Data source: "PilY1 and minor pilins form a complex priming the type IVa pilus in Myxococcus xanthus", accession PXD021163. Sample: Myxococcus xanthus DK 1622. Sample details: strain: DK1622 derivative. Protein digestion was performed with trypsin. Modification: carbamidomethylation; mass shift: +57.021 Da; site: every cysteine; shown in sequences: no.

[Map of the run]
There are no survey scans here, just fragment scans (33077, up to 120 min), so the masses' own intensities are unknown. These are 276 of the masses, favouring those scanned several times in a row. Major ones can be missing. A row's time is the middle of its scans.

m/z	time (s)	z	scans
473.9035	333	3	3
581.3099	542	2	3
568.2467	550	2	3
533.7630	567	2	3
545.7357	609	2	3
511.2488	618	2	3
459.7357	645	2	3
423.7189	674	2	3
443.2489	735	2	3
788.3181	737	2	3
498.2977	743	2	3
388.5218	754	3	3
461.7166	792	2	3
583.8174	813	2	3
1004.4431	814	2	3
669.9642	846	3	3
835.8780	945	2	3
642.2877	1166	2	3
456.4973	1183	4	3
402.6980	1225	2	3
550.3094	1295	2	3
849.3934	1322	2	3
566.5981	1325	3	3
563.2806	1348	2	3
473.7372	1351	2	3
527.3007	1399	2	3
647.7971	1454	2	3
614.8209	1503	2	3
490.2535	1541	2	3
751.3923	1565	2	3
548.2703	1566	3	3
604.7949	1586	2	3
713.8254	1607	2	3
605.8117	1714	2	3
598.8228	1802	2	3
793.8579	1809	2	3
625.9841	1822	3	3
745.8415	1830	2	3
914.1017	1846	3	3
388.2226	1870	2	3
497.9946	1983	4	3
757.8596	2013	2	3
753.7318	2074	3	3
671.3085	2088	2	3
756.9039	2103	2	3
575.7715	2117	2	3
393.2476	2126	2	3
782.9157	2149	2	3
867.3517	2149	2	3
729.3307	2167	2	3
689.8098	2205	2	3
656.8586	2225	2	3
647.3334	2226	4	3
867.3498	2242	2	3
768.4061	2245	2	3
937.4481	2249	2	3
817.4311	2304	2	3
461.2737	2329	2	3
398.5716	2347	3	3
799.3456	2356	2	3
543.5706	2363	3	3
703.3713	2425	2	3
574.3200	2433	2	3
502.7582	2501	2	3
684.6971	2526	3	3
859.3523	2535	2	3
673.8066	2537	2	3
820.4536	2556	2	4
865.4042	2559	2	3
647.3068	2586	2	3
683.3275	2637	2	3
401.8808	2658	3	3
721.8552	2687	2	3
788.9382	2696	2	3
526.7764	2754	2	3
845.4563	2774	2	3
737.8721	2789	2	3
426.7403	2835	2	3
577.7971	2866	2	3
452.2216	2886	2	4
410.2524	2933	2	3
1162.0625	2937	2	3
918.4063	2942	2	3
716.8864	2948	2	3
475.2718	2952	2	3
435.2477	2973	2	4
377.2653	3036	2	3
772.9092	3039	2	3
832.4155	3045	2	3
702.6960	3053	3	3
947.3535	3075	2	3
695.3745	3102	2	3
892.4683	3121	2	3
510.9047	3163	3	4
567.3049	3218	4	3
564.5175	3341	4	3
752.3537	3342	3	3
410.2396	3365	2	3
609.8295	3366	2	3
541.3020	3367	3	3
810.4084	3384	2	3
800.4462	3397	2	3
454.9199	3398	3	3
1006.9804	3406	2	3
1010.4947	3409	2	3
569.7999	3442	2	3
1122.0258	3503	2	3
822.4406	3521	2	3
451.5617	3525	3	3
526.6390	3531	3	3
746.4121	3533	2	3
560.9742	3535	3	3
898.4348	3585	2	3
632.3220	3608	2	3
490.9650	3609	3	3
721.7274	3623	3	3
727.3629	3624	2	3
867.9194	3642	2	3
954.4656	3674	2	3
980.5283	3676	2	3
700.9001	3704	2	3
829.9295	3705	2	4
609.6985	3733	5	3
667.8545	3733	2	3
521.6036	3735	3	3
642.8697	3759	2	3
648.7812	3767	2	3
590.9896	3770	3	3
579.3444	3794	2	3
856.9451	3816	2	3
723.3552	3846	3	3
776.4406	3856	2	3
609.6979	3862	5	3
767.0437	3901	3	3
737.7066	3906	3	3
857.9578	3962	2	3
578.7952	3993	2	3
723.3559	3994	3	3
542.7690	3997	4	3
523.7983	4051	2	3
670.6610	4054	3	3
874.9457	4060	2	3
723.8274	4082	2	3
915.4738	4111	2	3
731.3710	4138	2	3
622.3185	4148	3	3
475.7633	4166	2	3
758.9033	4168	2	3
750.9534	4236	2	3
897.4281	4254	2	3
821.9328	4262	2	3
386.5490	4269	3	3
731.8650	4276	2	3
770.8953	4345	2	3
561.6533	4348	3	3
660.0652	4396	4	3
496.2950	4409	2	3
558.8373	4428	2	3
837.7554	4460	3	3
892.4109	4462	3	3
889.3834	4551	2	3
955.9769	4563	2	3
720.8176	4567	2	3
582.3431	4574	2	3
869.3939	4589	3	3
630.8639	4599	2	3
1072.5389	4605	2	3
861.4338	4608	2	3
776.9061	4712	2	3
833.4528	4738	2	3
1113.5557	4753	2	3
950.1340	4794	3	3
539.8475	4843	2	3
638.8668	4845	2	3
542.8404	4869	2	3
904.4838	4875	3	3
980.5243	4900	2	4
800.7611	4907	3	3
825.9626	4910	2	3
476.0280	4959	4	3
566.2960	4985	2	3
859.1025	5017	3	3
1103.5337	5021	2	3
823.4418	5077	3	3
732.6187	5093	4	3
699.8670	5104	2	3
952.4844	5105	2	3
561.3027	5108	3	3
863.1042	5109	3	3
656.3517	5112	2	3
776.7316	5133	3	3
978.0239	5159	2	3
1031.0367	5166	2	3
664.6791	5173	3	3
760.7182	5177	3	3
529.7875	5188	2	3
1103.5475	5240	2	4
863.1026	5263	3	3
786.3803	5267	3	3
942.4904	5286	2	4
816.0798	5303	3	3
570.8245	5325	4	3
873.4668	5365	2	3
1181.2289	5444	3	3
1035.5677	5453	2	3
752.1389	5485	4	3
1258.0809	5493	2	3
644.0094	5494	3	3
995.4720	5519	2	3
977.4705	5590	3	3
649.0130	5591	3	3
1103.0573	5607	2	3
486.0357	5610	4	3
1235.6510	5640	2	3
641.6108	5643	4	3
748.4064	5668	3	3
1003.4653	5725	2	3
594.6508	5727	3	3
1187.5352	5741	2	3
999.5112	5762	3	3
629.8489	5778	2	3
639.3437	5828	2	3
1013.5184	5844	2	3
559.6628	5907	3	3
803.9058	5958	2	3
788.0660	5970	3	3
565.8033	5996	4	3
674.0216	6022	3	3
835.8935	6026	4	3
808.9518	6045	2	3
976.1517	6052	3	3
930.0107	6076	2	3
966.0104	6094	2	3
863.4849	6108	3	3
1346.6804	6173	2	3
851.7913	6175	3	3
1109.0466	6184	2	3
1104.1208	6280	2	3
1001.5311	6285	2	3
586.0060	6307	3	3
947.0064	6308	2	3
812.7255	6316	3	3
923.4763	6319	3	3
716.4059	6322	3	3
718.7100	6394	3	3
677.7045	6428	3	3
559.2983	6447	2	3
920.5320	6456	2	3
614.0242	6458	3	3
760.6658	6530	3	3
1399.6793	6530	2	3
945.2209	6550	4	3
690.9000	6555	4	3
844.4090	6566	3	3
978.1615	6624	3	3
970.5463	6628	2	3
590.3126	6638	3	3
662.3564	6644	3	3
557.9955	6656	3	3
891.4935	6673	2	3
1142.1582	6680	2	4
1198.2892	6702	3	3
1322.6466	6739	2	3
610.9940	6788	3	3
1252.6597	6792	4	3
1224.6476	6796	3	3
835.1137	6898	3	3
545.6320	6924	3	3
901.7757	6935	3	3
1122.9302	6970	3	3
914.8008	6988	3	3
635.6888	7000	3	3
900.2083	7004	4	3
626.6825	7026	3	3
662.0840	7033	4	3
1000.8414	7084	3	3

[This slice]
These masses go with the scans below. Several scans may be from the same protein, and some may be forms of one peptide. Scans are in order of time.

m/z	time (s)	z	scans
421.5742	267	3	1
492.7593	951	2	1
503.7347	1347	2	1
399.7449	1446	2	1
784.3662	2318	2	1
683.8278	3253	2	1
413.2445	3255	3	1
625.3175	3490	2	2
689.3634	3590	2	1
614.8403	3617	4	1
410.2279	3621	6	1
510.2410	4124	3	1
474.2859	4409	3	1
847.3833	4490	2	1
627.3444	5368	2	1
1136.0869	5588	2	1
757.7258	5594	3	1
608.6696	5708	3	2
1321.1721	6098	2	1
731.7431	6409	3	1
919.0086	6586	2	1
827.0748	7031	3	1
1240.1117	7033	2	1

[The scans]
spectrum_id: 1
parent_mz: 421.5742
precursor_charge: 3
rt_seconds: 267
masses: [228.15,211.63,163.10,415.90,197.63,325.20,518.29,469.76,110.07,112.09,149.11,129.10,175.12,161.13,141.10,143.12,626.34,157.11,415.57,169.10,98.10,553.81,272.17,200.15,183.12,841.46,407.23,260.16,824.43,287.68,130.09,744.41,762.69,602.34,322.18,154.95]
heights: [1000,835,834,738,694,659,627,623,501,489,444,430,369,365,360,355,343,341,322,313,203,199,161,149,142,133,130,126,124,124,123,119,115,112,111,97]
Identified fragments: 175.12 = y1 +R, 272.17 = y2 +P, 322.18 = y6++, 744.41 = y7 +T, 841.46 = y8 +P, 469.76 = y9++ +P, 518.29 = y10++ +P, 553.81 = y11++ +A, 228.15 = b2 +RA, 325.20 = b3 +P, 163.10 = b3++, 211.63 = b4++ +P, 260.16 = b5++ +P, 157.11 = y1-H2O, 626.34 = y6-NH3, 824.43 = y8-NH3, 602.34 = b6-H2O, 200.15 = a2, 415.57 = prec-H2O+++, 415.90 = prec-NH3+++, 141.10 = int AP-CO, 169.10 = int AP, 112.09 = imm(R-NH3)
Call: RAPPPTGGTRPR [high]

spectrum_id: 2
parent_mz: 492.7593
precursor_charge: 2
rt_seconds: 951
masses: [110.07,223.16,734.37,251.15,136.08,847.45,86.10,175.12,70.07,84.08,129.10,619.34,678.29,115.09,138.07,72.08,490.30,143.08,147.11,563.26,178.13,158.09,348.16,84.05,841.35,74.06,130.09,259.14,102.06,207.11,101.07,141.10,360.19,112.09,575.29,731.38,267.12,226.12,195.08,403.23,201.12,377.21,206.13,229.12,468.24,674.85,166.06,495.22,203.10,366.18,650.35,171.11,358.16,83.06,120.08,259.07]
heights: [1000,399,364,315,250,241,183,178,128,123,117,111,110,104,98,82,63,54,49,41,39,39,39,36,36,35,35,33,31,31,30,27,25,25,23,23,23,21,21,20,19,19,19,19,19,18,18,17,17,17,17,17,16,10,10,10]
Identified fragments: 175.12 = y1 +R, 377.21 = y3 +TT, 490.30 = y4 +L, 619.34 = y5 +E, 734.37 = y6 +D, 847.45 = y7 +L, 251.15 = b2 +HL, 366.18 = b3 +D, 495.22 = b4 +E, 158.09 = y1-NH3, 259.14 = y2-NH3, 360.19 = y3-NH3, 348.16 = b3-H2O, 223.16 = a2, 201.12 = int LD-CO, 203.10 = int TT, 229.12 = int LD, 358.16 = int LDE, 74.06 = imm(T), 84.05 = imm(E-H2O), 86.10 = imm(L/I), 102.06 = imm(E), 110.07 = imm(H), 112.09 = imm(R-NH3)
Call: HLDELTTR [high]

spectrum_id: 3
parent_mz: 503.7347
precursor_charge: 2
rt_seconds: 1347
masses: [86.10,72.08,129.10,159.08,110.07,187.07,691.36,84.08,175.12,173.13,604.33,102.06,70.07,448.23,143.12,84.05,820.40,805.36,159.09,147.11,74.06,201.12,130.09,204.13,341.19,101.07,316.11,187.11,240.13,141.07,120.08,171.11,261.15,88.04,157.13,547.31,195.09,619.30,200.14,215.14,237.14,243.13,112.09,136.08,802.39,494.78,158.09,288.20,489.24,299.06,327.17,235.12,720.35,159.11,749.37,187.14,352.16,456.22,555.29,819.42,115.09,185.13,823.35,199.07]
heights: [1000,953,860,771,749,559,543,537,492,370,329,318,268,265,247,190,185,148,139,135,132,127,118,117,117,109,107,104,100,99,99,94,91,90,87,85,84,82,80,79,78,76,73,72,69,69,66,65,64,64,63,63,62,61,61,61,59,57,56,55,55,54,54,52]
Identified fragments: 175.12 = y1 +R, 288.20 = y2 +L, 448.23 = y3 +C, 604.33 = y5 +GV, 691.36 = y6 +S, 820.40 = y7 +E, 187.07 = b2 +DA, 316.11 = b3 +E, 158.09 = y1-NH3, 802.39 = y7-H2O, 88.04 = a1, 159.08 = a2, 72.08 = imm(V), 84.05 = imm(E-H2O), 86.10 = imm(L/I), 102.06 = imm(E), 112.09 = imm(R-NH3)
Call: DAESGVCLR [high]

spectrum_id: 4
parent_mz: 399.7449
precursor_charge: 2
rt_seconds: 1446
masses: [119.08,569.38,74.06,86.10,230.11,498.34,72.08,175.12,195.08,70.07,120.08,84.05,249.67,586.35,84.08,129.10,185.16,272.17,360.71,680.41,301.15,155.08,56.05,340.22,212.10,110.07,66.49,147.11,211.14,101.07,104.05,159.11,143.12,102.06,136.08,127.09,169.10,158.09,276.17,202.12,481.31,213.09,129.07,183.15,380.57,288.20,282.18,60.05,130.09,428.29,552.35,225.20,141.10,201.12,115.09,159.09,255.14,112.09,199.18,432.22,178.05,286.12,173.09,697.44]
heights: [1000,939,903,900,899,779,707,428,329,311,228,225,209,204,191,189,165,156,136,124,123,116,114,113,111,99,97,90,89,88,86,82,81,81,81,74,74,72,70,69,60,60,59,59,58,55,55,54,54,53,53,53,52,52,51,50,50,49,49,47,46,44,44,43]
Identified fragments: 175.12 = y1 +R, 288.20 = y2 +I, 498.34 = y4 +PL, 249.67 = y4++, 569.38 = y5 +A, 697.44 = y6 +Q, 230.11 = b2 +TQ, 301.15 = b3 +A, 158.09 = y1-NH3, 481.31 = y4-NH3, 552.35 = y5-NH3, 680.41 = y6-NH3, 212.10 = b2-H2O, 213.09 = b2-NH3, 74.06 = a1, 202.12 = a2, 141.10 = int AP-CO, 169.10 = int AP, 183.15 = int PL-CO, 211.14 = int PL, 282.18 = int APL, 70.07 = imm(P), 84.05 = imm(Q-NH3), 86.10 = imm(L/I), 101.07 = imm(Q), 112.09 = imm(R-NH3)
Call: TQAPLIR [high]

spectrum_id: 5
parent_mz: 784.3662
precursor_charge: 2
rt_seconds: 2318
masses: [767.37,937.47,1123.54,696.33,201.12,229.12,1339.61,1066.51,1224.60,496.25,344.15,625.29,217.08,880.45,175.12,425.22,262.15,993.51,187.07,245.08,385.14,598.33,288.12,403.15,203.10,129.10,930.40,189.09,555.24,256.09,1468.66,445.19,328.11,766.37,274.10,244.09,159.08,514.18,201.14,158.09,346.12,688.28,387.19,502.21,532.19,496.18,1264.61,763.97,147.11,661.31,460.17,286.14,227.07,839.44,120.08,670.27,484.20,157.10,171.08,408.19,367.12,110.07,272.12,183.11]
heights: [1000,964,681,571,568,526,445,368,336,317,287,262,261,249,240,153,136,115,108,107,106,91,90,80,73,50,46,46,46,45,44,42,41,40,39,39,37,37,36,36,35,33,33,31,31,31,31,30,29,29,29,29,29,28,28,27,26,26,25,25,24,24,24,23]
Identified fragments: 175.12 = y1 +R, 262.15 = y2 +S, 425.22 = y3 +Y, 496.25 = y4 +A, 625.29 = y5 +E, 696.33 = y6 +A, 767.37 = y7 +A, 880.45 = y8 +L, 937.47 = y9 +G, 1066.51 = y10 +E, 1123.54 = y11 +G, 1339.61 = y13 +DT, 1468.66 = y14 +E, 229.12 = b2 +VE, 344.15 = b3 +D, 445.19 = b4 +T, 502.21 = b5 +G, 688.28 = b7 +EG, 158.09 = y1-NH3, 408.19 = y3-NH3, 661.31 = y13-H2O++, 484.20 = b5-H2O, 670.27 = b7-H2O, 201.12 = a2, 159.08 = int TG, 187.07 = int GE, 189.09 = int DT-CO, 217.08 = int DT, 227.07 = int ED-H2O, 244.09 = int GEG, 245.08 = int ED, 256.09 = int DTG-H2O, 272.12 = int AAE, 274.10 = int DTG, 288.12 = int TGE, 328.11 = int EDT-H2O, 346.12 = int EDT, 403.15 = int EDTG
Call: VEDTGEGLAAEAYSR [high]

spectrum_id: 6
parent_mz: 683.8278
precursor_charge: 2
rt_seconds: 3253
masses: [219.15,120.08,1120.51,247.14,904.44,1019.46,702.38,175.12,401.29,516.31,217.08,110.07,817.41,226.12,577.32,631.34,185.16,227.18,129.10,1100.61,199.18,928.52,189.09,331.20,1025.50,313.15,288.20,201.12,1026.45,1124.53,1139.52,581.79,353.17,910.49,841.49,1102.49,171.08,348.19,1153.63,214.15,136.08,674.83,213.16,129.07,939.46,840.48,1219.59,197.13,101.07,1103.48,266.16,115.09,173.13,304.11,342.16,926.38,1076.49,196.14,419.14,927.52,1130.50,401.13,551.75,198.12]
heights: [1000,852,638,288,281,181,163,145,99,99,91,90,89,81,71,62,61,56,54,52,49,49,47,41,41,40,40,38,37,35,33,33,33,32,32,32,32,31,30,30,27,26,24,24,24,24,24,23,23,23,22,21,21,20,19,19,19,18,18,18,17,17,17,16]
Identified fragments: 175.12 = y1 +R, 288.20 = y2 +L, 401.29 = y3 +I, 516.31 = y4 +D, 631.34 = y5 +D, 702.38 = y6 +A, 817.41 = y7 +D, 904.44 = y8 +S, 1019.46 = y9 +D, 1120.51 = y10 +T, 1219.59 = y11 +V, 247.14 = b2 +FV, 348.19 = b3 +T, 1102.49 = y10-H2O, 1103.48 = y10-NH3, 551.75 = y10-H2O++, 219.15 = a2, 674.83 = prec-H2O++, 173.13 = int VT-CO, 189.09 = int TD-CO, 199.18 = int IL-CO, 201.12 = int VT, 217.08 = int TD, 227.18 = int IL, 304.11 = int TDS, 419.14 = int TDSD, 120.08 = imm(F)
Call: FVTDSDADDILR [high]

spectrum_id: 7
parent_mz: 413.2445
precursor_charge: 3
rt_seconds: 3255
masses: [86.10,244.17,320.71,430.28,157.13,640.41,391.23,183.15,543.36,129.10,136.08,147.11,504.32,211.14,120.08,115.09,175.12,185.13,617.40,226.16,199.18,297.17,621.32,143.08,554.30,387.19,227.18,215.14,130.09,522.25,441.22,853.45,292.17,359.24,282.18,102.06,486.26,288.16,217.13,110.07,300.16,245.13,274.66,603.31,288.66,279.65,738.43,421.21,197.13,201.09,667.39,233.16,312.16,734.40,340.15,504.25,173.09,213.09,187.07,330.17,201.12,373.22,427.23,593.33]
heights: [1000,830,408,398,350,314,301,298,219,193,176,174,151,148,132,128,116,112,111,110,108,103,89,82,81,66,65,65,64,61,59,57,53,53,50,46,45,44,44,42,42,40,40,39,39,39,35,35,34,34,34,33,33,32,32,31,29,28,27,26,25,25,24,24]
Identified fragments: 147.11 = y1 +K, 244.17 = y2 +P, 391.23 = y3 +F, 504.32 = y4 +I, 617.40 = y5 +L, 292.17 = b2 +YK, 421.21 = b3 +E, 522.25 = b4 +T, 621.32 = b5 +V, 734.40 = b6 +L, 129.10 = y1-H2O, 130.09 = y1-NH3, 226.16 = y2-H2O, 373.22 = y3-H2O, 504.25 = b4-H2O, 603.31 = b5-H2O, 593.33 = a5, 199.18 = int LI-CO, 201.12 = int TV, 217.13 = int FP-CO, 227.18 = int LI, 245.13 = int FP, 312.16 = int ETV-H2O, 330.17 = int ETV, 86.10 = imm(L/I), 102.06 = imm(E), 120.08 = imm(F), 136.08 = imm(Y)
Call: YKETVLIFPK [high]
Probably mixed in: ALPLALAR, 2+, precursor 412.77. Ions: 175.12 = y1, 185.13 = b2, 282.18 = b3, 359.24 = y3, 430.28 = y4, 543.36 = y5, 640.41 = y6

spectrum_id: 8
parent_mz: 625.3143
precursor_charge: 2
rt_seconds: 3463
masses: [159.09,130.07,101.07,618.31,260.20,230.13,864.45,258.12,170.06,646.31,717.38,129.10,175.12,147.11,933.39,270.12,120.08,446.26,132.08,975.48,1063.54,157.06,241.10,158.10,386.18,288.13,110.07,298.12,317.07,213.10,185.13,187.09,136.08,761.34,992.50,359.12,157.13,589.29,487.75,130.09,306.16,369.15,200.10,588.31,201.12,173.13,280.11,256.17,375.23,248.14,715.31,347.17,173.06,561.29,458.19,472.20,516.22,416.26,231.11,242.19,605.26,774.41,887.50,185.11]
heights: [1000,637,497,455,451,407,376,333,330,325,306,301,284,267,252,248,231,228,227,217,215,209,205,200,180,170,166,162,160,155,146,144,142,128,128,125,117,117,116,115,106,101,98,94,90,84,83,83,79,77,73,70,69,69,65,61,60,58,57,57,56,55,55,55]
Identified fragments: 147.11 = y1 +K, 260.20 = y2 +L, 375.23 = y3 +D, 446.26 = y4 +A, 561.29 = y5 +D, 618.31 = y6 +G, 717.38 = y7 +V, 864.45 = y8 +F, 992.50 = y9 +Q, 1063.54 = y10 +A, 258.12 = b2 +WA, 386.18 = b3 +Q, 129.10 = y1-H2O, 130.09 = y1-NH3, 242.19 = y2-H2O, 975.48 = y9-NH3, 487.75 = y9-H2O++, 369.15 = b3-NH3, 516.22 = b4-NH3, 230.13 = a2, 173.06 = int GD, 200.10 = int AQ, 347.17 = int AQF, 359.12 = int GDAD, 101.07 = imm(Q), 120.08 = imm(F), 159.09 = imm(W)
Call: WAQFVGDADLK [high]

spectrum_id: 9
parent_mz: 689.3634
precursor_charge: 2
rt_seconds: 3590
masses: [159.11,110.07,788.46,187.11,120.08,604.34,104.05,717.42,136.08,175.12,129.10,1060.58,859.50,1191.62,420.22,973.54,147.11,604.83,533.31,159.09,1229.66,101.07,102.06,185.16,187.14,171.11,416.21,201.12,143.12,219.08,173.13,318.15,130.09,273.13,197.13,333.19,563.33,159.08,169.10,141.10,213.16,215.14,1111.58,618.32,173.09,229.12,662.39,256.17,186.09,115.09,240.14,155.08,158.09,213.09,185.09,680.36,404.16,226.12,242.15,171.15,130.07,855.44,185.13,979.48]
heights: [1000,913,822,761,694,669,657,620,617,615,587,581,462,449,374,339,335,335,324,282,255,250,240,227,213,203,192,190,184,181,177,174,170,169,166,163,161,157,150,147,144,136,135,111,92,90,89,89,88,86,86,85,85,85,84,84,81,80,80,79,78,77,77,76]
Identified fragments: 175.12 = y1 +R, 333.19 = y3 +TG, 420.22 = y4 +S, 533.31 = y5 +L, 604.34 = y6 +A, 717.42 = y7 +L, 788.46 = y8 +A, 859.50 = y9 +A, 973.54 = y10 +N, 1060.58 = y11 +S, 1191.62 = y12 +M, 187.11 = b2 +SV, 318.15 = b3 +M, 158.09 = y1-NH3, 169.10 = b2-H2O, 159.11 = a2, 680.36 = prec-H2O++, 159.08 = int TG, 173.13 = int LS-CO, 185.13 = int AL, 186.09 = int NA, 201.12 = int LS, 219.08 = int MS, 256.17 = int AAL, 404.16 = int MSNA, 104.05 = imm(M)
Call: SVMSNAALALSTGR [high]

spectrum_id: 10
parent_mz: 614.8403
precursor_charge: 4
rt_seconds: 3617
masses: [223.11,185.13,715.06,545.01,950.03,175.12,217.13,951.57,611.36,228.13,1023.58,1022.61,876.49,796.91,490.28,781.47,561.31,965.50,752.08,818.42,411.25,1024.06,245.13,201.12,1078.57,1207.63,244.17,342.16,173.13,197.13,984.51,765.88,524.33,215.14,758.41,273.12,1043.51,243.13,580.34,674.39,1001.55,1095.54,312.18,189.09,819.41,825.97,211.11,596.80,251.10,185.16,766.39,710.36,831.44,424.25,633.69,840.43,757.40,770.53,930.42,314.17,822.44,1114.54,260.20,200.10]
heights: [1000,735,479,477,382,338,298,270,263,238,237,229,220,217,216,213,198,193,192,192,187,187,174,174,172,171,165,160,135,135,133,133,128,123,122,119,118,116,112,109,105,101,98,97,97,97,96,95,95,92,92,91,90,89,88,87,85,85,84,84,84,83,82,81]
Identified fragments: 175.12 = y1 +R, 312.18 = y2 +H, 411.25 = y3 +V, 524.33 = y4 +I, 611.36 = y5 +S, 781.47 = y7 +GL, 951.57 = y9 +GL, 1022.61 = y10 +A, 580.34 = y11++ +H, 825.97 = y15++, 876.49 = y16++ +T, 950.03 = y17++ +F, 633.69 = y17+++, 715.06 = y19+++ +PF, 185.13 = b2 +AL, 314.17 = b3 +E, 228.13 = int GLG
Call: ALEPFFTTRPHHAGLGLSIVHR [high]

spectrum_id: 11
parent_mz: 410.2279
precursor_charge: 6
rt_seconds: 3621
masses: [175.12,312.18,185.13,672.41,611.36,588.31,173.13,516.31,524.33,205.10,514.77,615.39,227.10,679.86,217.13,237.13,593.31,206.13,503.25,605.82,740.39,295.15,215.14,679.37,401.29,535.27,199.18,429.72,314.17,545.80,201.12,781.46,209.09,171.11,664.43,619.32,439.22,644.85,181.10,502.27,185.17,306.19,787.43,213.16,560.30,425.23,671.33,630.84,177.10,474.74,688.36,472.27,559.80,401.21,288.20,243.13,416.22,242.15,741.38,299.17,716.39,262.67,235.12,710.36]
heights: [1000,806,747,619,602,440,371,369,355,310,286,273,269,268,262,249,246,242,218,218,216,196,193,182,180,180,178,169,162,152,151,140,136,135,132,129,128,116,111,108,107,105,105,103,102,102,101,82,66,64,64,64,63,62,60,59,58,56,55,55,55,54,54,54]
The same neutral mass as scan 10, in a different charge state and at about the same time. Shared peaks include scan 10's b2, b3, y1, y2, y4, y5 and y7.
Identified fragments: 175.12 = y1 +R, 312.18 = y2 +H, 206.13 = y3++ +V, 524.33 = y4 +I, 262.67 = y4++, 611.36 = y5 +S, 306.19 = y5++, 781.46 = y7 +GL, 185.13 = b2 +AL, 314.17 = b3 +E, 295.15 = y2-NH3, 242.15 = int AGL, 299.17 = int AGLG
Call: ALEPFFTTRPHHAGLGLSIVHR [fairly high]

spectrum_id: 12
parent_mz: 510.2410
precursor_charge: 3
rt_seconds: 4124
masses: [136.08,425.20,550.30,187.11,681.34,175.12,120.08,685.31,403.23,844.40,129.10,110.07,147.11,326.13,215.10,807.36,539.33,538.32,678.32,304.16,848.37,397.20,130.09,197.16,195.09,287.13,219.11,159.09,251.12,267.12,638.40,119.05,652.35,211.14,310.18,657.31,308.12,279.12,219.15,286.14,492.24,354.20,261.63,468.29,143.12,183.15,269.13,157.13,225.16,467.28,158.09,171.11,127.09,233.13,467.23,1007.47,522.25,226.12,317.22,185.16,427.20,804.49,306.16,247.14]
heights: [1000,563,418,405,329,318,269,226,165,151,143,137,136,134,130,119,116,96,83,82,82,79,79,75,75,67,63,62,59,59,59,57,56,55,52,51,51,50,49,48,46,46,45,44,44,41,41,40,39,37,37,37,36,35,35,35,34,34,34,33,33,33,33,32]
Identified fragments: 175.12 = y1 +R, 304.16 = y2 +E, 403.23 = y3 +V, 550.30 = y4 +F, 681.34 = y5 +M, 844.40 = y6 +Y, 1007.47 = y7 +Y, 195.09 = b2 +HG, 326.13 = b3 +M, 425.20 = b4 +V, 522.25 = b5 +P, 261.63 = b5++, 685.31 = b6 +Y, 848.37 = b7 +Y, 158.09 = y1-NH3, 287.13 = y2-NH3, 308.12 = b3-H2O, 397.20 = a4, 657.31 = a6, 219.15 = int FV-CO, 247.14 = int FV, 251.12 = int MF-CO, 279.12 = int MF, 110.07 = imm(H), 120.08 = imm(F), 136.08 = imm(Y)
Call: HGMVPYYMFVER [high]

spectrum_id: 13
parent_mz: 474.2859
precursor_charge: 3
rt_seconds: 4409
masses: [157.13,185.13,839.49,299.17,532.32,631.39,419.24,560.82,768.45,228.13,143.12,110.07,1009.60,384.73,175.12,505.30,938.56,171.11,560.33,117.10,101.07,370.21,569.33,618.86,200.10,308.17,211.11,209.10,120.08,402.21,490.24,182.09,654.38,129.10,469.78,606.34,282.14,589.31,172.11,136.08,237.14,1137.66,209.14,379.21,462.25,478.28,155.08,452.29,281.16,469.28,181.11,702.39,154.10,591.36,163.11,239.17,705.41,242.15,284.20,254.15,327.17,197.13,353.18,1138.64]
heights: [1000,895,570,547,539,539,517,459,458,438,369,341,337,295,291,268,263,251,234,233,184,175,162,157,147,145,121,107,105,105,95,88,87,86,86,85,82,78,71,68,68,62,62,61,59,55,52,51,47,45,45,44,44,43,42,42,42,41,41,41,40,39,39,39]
Identified fragments: 175.12 = y1 +R, 419.24 = y3 +PF, 532.32 = y4 +L, 631.39 = y5 +V, 768.45 = y6 +H, 384.73 = y6++, 839.49 = y7 +A, 938.56 = y8 +V, 469.78 = y8++, 1009.60 = y9 +A, 505.30 = y9++, 1137.66 = y10 +Q, 569.33 = y10++, 618.86 = y11++ +V, 654.38 = y12++ +A, 185.13 = b2 +LA, 284.20 = b3 +V, 402.21 = y3-NH3, 560.82 = y10-NH3++, 157.13 = a2, 143.12 = int AV-CO, 171.11 = int AV, 172.11 = int QA-CO, 181.11 = int AH-CO, 200.10 = int QA, 209.10 = int AH, 209.14 = int HV-CO, 228.13 = int VQ, 237.14 = int HV, 242.15 = int AVA, 299.17 = int AVQ, 308.17 = int VAH, 370.21 = int AVQA, 379.21 = int AVAH, 101.07 = imm(Q), 110.07 = imm(H), 120.08 = imm(F)
Call: LAVQAVAHVLPFR [high]

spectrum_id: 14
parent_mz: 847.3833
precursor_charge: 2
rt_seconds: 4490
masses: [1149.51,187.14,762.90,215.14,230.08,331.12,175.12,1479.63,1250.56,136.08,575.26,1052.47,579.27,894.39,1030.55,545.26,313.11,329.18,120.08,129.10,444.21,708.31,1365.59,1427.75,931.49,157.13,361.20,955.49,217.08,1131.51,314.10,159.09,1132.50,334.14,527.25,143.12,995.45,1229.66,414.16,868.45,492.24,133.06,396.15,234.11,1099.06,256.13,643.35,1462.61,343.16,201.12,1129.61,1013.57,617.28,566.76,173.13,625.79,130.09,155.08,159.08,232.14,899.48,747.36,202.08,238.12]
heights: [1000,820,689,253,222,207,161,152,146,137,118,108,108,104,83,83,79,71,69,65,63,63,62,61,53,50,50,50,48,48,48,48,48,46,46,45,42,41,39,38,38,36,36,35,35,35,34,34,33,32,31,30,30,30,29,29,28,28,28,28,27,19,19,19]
Identified fragments: 175.12 = y1 +R, 361.20 = y2 +W, 492.24 = y3 +M, 579.27 = y4 +S, 708.31 = y5 +E, 894.39 = y6 +W, 995.45 = y7 +T, 1052.47 = y8 +G, 1149.51 = y9 +P, 575.26 = y9++, 1250.56 = y10 +T, 625.79 = y10++, 1365.59 = y11 +D, 1479.63 = y12 +N, 215.14 = b2 +TI, 329.18 = b3 +N, 444.21 = b4 +D, 545.26 = b5 +T, 1131.51 = y9-H2O, 1132.50 = y9-NH3, 617.28 = y10-NH3++, 1462.61 = y12-NH3, 527.25 = b5-H2O, 187.14 = a2, 155.08 = int PG, 159.08 = int GT, 202.08 = int ND-CO, 217.08 = int DT, 230.08 = int ND, 238.12 = int TPG-H2O, 256.13 = int TPG, 313.11 = int NDT-H2O, 331.12 = int NDT, 343.16 = int IND, 159.09 = imm(W)
Call: TINDTPGTWESMWR [high]
Probably mixed in: GLPPSNVVALELESGGR, 2+, precursor 847.96. Ions: 232.14 = y2, 747.36 = y7, 931.49 = y9, 1030.55 = y10, 1427.75 = y14

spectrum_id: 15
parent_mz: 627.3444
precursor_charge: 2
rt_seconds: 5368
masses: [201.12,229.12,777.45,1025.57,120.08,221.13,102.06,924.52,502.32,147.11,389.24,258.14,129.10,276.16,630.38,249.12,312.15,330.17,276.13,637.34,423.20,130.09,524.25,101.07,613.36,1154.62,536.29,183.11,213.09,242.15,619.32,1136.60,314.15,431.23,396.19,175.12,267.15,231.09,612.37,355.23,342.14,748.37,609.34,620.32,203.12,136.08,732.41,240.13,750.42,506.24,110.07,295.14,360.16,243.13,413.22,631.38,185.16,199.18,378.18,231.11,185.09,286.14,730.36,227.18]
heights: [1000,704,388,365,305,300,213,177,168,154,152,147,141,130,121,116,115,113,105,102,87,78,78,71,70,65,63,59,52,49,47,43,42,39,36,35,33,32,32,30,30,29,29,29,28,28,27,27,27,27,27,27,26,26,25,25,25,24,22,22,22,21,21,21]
Identified fragments: 147.11 = y1 +K, 276.16 = y2 +E, 389.24 = y3 +I, 502.32 = y4 +L, 630.38 = y5 +Q, 777.45 = y6 +F, 924.52 = y7 +F, 1025.57 = y8 +T, 1154.62 = y9 +E, 229.12 = b2 +VE, 330.17 = b3 +T, 129.10 = y1-H2O, 130.09 = y1-NH3, 258.14 = y2-H2O, 612.37 = y5-H2O, 613.36 = y5-NH3, 1136.60 = y9-H2O, 312.15 = b3-H2O, 201.12 = a2, 199.18 = int LI-CO, 221.13 = int TF-CO, 227.18 = int LI, 231.11 = int TF-H2O, 242.15 = int QL, 243.13 = int IE, 249.12 = int TF, 267.15 = int FF-CO, 276.13 = int FQ, 295.14 = int FF, 355.23 = int QLI, 396.19 = int TFF, 423.20 = int FFQ, 524.25 = int TFFQ, 536.29 = int FFQL, 101.07 = imm(Q), 102.06 = imm(E), 120.08 = imm(F)
Call: VETFFQLIEK [high]

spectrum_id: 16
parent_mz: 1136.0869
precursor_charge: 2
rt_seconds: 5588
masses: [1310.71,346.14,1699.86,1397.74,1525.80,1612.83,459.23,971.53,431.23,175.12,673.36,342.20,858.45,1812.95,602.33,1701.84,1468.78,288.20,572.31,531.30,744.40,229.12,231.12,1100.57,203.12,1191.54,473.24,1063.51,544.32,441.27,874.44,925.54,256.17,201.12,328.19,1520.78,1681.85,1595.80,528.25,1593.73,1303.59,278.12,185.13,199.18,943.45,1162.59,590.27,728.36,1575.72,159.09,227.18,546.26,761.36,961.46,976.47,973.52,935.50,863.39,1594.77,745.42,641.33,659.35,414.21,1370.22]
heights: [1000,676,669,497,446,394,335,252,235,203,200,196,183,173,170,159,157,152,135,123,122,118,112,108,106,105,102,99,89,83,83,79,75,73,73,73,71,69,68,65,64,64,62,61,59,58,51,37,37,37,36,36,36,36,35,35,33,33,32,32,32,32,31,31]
Identified fragments: 175.12 = y1 +R, 288.20 = y2 +I, 531.30 = y4 +NE, 602.33 = y5 +A, 673.36 = y6 +A, 744.40 = y7 +A, 858.45 = y8 +N, 971.53 = y9 +L, 1100.57 = y10 +E, 1310.71 = y12 +PL, 1397.74 = y13 +S, 1468.78 = y14 +A, 1525.80 = y15 +G, 1612.83 = y16 +S, 1699.86 = y17 +S, 1812.95 = y18 +L, 231.12 = b2 +MV, 346.14 = b3 +D, 459.23 = b4 +L, 572.31 = b5 +L, 659.35 = b6 +S, 874.44 = b9 +SGA, 961.46 = b10 +S, 1595.80 = y16-NH3, 1681.85 = y17-H2O, 641.33 = b6-H2O, 728.36 = b7-H2O, 943.45 = b10-H2O, 203.12 = a2, 431.23 = a4, 544.32 = a5, 199.18 = int LL-CO, 201.12 = int LS, 227.18 = int LL, 229.12 = int DL, 328.19 = int VDL, 342.20 = int DLL, 441.27 = int VDLL
Call: MVDLLSSGASPLELNAAANEIR [high]

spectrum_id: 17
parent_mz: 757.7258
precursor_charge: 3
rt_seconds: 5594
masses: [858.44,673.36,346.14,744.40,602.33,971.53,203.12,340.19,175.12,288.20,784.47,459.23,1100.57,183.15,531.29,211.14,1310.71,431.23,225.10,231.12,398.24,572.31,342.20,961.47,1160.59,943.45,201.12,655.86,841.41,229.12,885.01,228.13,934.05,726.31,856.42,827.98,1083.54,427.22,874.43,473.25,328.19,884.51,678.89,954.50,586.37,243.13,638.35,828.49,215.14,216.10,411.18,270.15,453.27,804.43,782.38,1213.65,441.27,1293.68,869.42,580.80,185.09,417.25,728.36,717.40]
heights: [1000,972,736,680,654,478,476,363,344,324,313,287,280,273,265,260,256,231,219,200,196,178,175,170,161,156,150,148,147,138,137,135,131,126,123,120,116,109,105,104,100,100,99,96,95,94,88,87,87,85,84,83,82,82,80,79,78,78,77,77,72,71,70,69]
Same neutral mass as scan 16, in a different charge state and at about the same time. The peaks in common include that scan's y4, y5, y6, y7, y8, y9, y10 and y12.
Identified fragments: 175.12 = y1 +R, 288.20 = y2 +I, 417.25 = y3 +E, 531.29 = y4 +N, 602.33 = y5 +A, 673.36 = y6 +A, 744.40 = y7 +A, 858.44 = y8 +N, 971.53 = y9 +L, 1100.57 = y10 +E, 1213.65 = y11 +L, 1310.71 = y12 +P, 655.86 = y12++, 231.12 = b2 +MV, 346.14 = b3 +D, 459.23 = b4 +L, 572.31 = b5 +L, 874.43 = b9, 961.47 = b10 +S, 954.50 = y9-NH3, 1083.54 = y10-NH3, 1293.68 = y12-NH3, 856.42 = b9-H2O, 943.45 = b10-H2O, 203.12 = a2, 431.23 = a4, 183.15 = int PL-CO, 185.09 = int SP, 201.12 = int LS, 211.14 = int PL, 215.14 = int LE-CO, 216.10 = int SGA, 228.13 = int LN, 229.12 = int DL, 243.13 = int LE, 328.19 = int VDL, 340.19 = int PLE, 342.20 = int DLL, 427.22 = int SPLE, 441.27 = int VDLL, 453.27 = int PLEL, 638.35 = int PLELNA
Call: MVDLLSSGASPLELNAAANEIR [high]

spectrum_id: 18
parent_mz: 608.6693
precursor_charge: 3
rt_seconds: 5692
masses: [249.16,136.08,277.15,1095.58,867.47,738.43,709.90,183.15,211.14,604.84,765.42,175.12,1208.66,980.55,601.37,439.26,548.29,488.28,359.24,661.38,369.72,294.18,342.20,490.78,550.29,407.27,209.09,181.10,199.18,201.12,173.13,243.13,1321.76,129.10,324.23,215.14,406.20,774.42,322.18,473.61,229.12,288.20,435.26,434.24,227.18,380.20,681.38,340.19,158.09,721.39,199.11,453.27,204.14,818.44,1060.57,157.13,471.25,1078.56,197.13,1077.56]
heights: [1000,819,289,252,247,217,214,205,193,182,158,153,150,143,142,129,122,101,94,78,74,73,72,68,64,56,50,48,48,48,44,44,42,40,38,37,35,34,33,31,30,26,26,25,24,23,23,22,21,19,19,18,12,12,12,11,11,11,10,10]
Identified fragments: 175.12 = y1 +R, 288.20 = y2 +I, 359.24 = y3 +A, 488.28 = y4 +E, 601.37 = y5 +L, 738.43 = y6 +H, 369.72 = y6++, 867.47 = y7 +E, 434.24 = y7++, 980.55 = y8 +I, 490.78 = y8++, 1095.58 = y9 +D, 548.29 = y9++, 1208.66 = y10 +L, 604.84 = y10++, 1321.76 = y11 +L, 661.38 = y11++, 709.90 = y12++ +P, 473.61 = y12+++, 774.42 = y13++ +E, 277.15 = b2 +YI, 406.20 = b3 +E, 158.09 = y1-NH3, 721.39 = y6-NH3, 765.42 = y13-H2O++, 249.16 = a2, 183.15 = int PL-CO, 199.18 = int LL-CO, 201.12 = int LD-CO, 211.14 = int PL, 215.14 = int IE-CO, 227.18 = int LL, 229.12 = int LD, 243.13 = int IE, 322.18 = int IEP-H2O, 324.23 = int PLL, 340.19 = int IEP, 342.20 = int LLD, 380.20 = int IEH, 439.26 = int PLLD, 453.27 = int IEPL, 471.25 = int LDIE, 681.38 = int PLLDIE, 136.08 = imm(Y)
Call: YIEPLLDIEHLEAIR [high]

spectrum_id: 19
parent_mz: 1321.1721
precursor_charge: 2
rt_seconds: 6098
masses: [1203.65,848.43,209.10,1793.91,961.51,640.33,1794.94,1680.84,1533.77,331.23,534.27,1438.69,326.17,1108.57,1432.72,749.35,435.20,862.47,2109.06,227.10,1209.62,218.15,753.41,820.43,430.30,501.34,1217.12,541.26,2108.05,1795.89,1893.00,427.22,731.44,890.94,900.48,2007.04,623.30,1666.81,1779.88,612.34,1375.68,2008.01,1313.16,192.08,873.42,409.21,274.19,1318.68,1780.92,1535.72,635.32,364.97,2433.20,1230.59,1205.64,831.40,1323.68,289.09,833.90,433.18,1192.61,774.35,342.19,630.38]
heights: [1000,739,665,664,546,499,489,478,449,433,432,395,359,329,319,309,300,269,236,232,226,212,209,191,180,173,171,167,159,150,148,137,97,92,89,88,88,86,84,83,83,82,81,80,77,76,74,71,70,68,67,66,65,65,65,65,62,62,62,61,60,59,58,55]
Identified fragments: 218.15 = y2 +AK, 331.23 = y3 +L, 430.30 = y4 +V, 501.34 = y5 +A, 630.38 = y6 +E, 731.44 = y7 +T, 862.47 = y8 +M, 1203.65 = y11 +PMI, 1318.68 = y12 +D, 1375.68 = y13 +G, 1432.72 = y14 +G, 1533.77 = y15 +T, 1680.84 = y16 +F, 1793.91 = y17 +L, 1893.00 = y18 +V, 2007.04 = y19 +N, 2108.05 = y20 +T, 2433.20 = y23 +PEV, 1217.12 = y23++, 209.10 = b2 +AH, 435.20 = b4 +PE, 534.27 = b5 +V, 635.32 = b6 +T, 749.35 = b7 +N, 848.43 = b8 +V, 961.51 = b9 +L, 1108.57 = b10 +F, 1209.62 = b11 +T, 1323.68 = b13 +GG, 1438.69 = b14 +D, 1666.81 = b16 +PM, 833.90 = b16++, 1779.88 = b17 +I, 831.40 = b8-NH3, 1192.61 = b11-NH3, 820.43 = a8, 227.10 = int PE, 326.17 = int PEV, 342.19 = int PMI, 427.22 = int PEVT, 433.18 = int MTEA, 541.26 = int PEVTN, 640.33 = int PEVTNV, 2109.06 = y20 isotope
Call: AHPEVTNVLFTGGDPMIMTEAVLAK [high]

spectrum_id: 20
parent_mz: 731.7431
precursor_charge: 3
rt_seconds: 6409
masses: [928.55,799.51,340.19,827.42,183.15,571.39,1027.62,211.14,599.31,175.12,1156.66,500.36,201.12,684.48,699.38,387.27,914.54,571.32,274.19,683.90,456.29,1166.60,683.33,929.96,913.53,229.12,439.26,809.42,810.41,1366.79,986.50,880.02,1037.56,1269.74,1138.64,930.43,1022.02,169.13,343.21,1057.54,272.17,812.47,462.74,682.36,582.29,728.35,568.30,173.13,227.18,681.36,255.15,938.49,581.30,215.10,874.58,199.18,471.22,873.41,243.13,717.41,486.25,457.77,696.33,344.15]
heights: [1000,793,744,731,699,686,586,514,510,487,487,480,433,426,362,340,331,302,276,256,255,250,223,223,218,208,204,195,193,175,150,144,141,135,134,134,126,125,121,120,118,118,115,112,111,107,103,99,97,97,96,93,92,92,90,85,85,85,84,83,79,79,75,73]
Identified fragments: 175.12 = y1 +R, 274.19 = y2 +V, 387.27 = y3 +L, 500.36 = y4 +L, 571.39 = y5 +A, 799.51 = y7 +DL, 928.55 = y8 +E, 1027.62 = y9 +V, 1156.66 = y10 +E, 1269.74 = y11 +L, 1366.79 = y12 +P, 683.90 = y12++, 229.12 = b2 +DL, 486.25 = b4 +KE, 728.35 = b7 +QGG, 827.42 = b8 +V, 462.74 = b9++ +P, 1037.56 = b10 +L, 1166.60 = b11 +E, 1138.64 = y10-H2O, 340.19 = b3-NH3, 809.42 = b8-H2O, 810.41 = b8-NH3, 201.12 = a2, 183.15 = int PL-CO, 199.18 = int LL-CO, 211.14 = int PL, 227.18 = int LL, 243.13 = int LE, 344.15 = int VED, 439.26 = int VPLE, 568.30 = int PLEVE, 683.33 = int PLEVED
Call: DLKEQGGVPLEVEDLALLVR [high]

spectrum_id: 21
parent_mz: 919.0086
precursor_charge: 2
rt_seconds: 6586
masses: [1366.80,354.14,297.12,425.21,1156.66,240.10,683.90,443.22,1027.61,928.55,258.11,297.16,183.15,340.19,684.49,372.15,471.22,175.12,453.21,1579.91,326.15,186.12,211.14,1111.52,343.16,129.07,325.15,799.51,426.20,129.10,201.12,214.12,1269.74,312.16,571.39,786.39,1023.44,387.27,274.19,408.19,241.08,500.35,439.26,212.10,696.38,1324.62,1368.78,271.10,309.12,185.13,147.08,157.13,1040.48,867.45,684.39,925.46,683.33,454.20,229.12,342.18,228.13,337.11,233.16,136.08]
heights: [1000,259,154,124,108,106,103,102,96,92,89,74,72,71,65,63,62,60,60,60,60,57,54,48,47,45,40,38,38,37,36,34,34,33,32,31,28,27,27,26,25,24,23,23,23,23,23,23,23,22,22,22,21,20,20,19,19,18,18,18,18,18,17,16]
Against scan 20, this peptide measures about 356.20 Da lighter. Recurring here: scan 20's y5, y7, y8, y9, y10, y11, y12 and y12++. Shifted by that mass: that scan's b7 to 372.15 (b4 here), b8 to 471.22 (b5 here).
Identified fragments: 175.12 = y1 +R, 274.19 = y2 +V, 387.27 = y3 +L, 500.35 = y4 +L, 571.39 = y5 +A, 799.51 = y7 +DL, 928.55 = y8 +E, 1027.61 = y9 +V, 1156.66 = y10 +E, 1269.74 = y11 +L, 1366.80 = y12 +P, 683.90 = y12++, 1579.91 = y15 +GGV, 258.11 = b2 +EQ, 372.15 = b4 +GG, 471.22 = b5 +V, 240.10 = b2-H2O, 241.08 = b2-NH3, 297.12 = b3-H2O, 354.14 = b4-H2O, 453.21 = b5-H2O, 443.22 = a5, 157.13 = int LA-CO, 183.15 = int PL-CO, 185.13 = int LA, 201.12 = int EV-CO, 211.14 = int PL, 214.12 = int GGV, 229.12 = int EV, 340.19 = int PLE, 342.18 = int QGGV, 439.26 = int VPLE, 683.33 = int PLEVED
Call: EQGGVPLEVEDLALLVR [high]

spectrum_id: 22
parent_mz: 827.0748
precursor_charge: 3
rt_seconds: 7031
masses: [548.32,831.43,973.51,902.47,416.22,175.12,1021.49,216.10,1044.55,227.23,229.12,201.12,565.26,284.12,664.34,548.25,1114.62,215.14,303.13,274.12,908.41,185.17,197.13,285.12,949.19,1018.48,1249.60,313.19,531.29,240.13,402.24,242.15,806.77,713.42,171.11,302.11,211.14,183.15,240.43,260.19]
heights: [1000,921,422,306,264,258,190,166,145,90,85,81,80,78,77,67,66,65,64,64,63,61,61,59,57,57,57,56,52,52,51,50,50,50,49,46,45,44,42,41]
Identified fragments: 175.12 = y1 +R, 548.32 = y4 +PIY, 831.43 = y7 +PAD, 416.22 = y7++, 902.47 = y8 +A, 973.51 = y9 +A, 1044.55 = y10 +A, 216.10 = b2 +TN, 303.13 = b3 +S, 565.26 = b5 +YV, 664.34 = b6 +V, 908.41 = b8 +DE, 1021.49 = b9 +L, 1249.60 = b11 +ID, 531.29 = y4-NH3, 285.12 = b3-H2O, 548.25 = b5-NH3, 183.15 = int PI-CO, 201.12 = int ID-CO, 211.14 = int PI, 229.12 = int ID, 240.13 = int AAP, 284.12 = int PAD
Call: TNSYVVDELIDWAAAPADPIYR [high]

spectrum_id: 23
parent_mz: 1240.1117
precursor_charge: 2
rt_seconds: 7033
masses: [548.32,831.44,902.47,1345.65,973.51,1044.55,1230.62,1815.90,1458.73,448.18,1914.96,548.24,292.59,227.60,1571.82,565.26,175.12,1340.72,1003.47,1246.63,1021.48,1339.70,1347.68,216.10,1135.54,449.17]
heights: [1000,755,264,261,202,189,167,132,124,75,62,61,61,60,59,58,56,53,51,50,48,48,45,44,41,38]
The same neutral mass as scan 22, in a different charge state and at about the same time. Shared peaks include that scan's b5, b9, y1, y4, y7, y8, y9 and y10.
Identified fragments: 175.12 = y1 +R, 548.32 = y4 +PIY, 831.44 = y7 +PAD, 902.47 = y8 +A, 973.51 = y9 +A, 1044.55 = y10 +A, 1230.62 = y11 +W, 1345.65 = y12 +D, 1458.73 = y13 +I, 1571.82 = y14 +L, 1815.90 = y16 +DE, 1914.96 = y17 +V, 216.10 = b2 +TN, 565.26 = b5 +SYV, 1021.48 = b9, 448.18 = b4-H2O, 548.24 = b5-NH3, 1003.47 = b9-H2O
Call: TNSYVVDELIDWAAAPADPIYR [high]

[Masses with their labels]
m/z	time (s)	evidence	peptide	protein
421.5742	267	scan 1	RAPPPTGGTRPR	histidine kinase (Q1DF42)
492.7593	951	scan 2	HLDELTTR	Radical SAM core domain-containing protein (Q1CYY1)
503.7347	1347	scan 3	DAESGVCLR	histidine kinase (Q1DF42)
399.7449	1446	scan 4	TQAPLIR	Radical SAM core domain-containing protein (Q1CYY1)
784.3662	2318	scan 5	VEDTGEGLAAEAYSR	histidine kinase (Q1DF42)
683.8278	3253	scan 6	FVTDSDADDILR	Radical SAM core domain-containing protein (Q1CYY1)
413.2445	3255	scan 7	YKETVLIFPK	Radical SAM core domain-containing protein (Q1CYY1)
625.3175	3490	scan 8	WAQFVGDADLK	Radical SAM core domain-containing protein (Q1CYY1)
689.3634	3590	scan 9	SVMSNAALALSTGR	Radical SAM core domain-containing protein (Q1CYY1)
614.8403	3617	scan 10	ALEPFFTTRPHHAGLGLSIVHR	histidine kinase (Q1DF42)
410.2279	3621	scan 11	ALEPFFTTRPHHAGLGLSIVHR	histidine kinase (Q1DF42)
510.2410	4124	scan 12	HGMVPYYMFVER	Radical SAM core domain-containing protein (Q1CYY1)
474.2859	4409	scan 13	LAVQAVAHVLPFR	Radical SAM core domain-containing protein (Q1CYY1)
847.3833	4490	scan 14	TINDTPGTWESMWR	Radical SAM core domain-containing protein (Q1CYY1)
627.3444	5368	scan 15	VETFFQLIEK	histidine kinase (Q1DF42)
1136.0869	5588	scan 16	MVDLLSSGASPLELNAAANEIR	Radical SAM core domain-containing protein (Q1CYY1)
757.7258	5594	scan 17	MVDLLSSGASPLELNAAANEIR	Radical SAM core domain-containing protein (Q1CYY1)
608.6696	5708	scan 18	YIEPLLDIEHLEAIR	Radical SAM core domain-containing protein (Q1CYY1)
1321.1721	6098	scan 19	AHPEVTNVLFTGGDPMIMTEAVLAK	Radical SAM core domain-containing protein (Q1CYY1)
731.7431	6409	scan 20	DLKEQGGVPLEVEDLALLVR	histidine kinase (Q1DF42)
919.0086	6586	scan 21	EQGGVPLEVEDLALLVR	histidine kinase (Q1DF42)
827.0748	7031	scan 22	TNSYVVDELIDWAAAPADPIYR	Radical SAM core domain-containing protein (Q1CYY1)
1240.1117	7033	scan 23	TNSYVVDELIDWAAAPADPIYR	Radical SAM core domain-containing protein (Q1CYY1)

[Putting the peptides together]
- Scans 1, 3, 5, 10, 11, 15, 20 and 21: 7 peptides of histidine kinase (MXAN_0461, Q1DF42). These scans cover residues 56-65, 77-88, 113-132 and 154-199 of its 242 residues.
- Scans 2, 4, 6, 7, 8, 9, 12, 13, 14, 16, 17, 18, 19, 22 and 23: 13 peptides of Radical SAM core domain-containing protein (MXAN_6263, Q1CYY1). These scans cover residues 2-15, 24-31, 40-74, 91-112, 143-152, 167-177, 192-231, 244-255, 300-320 and 325-336 of its 442 residues.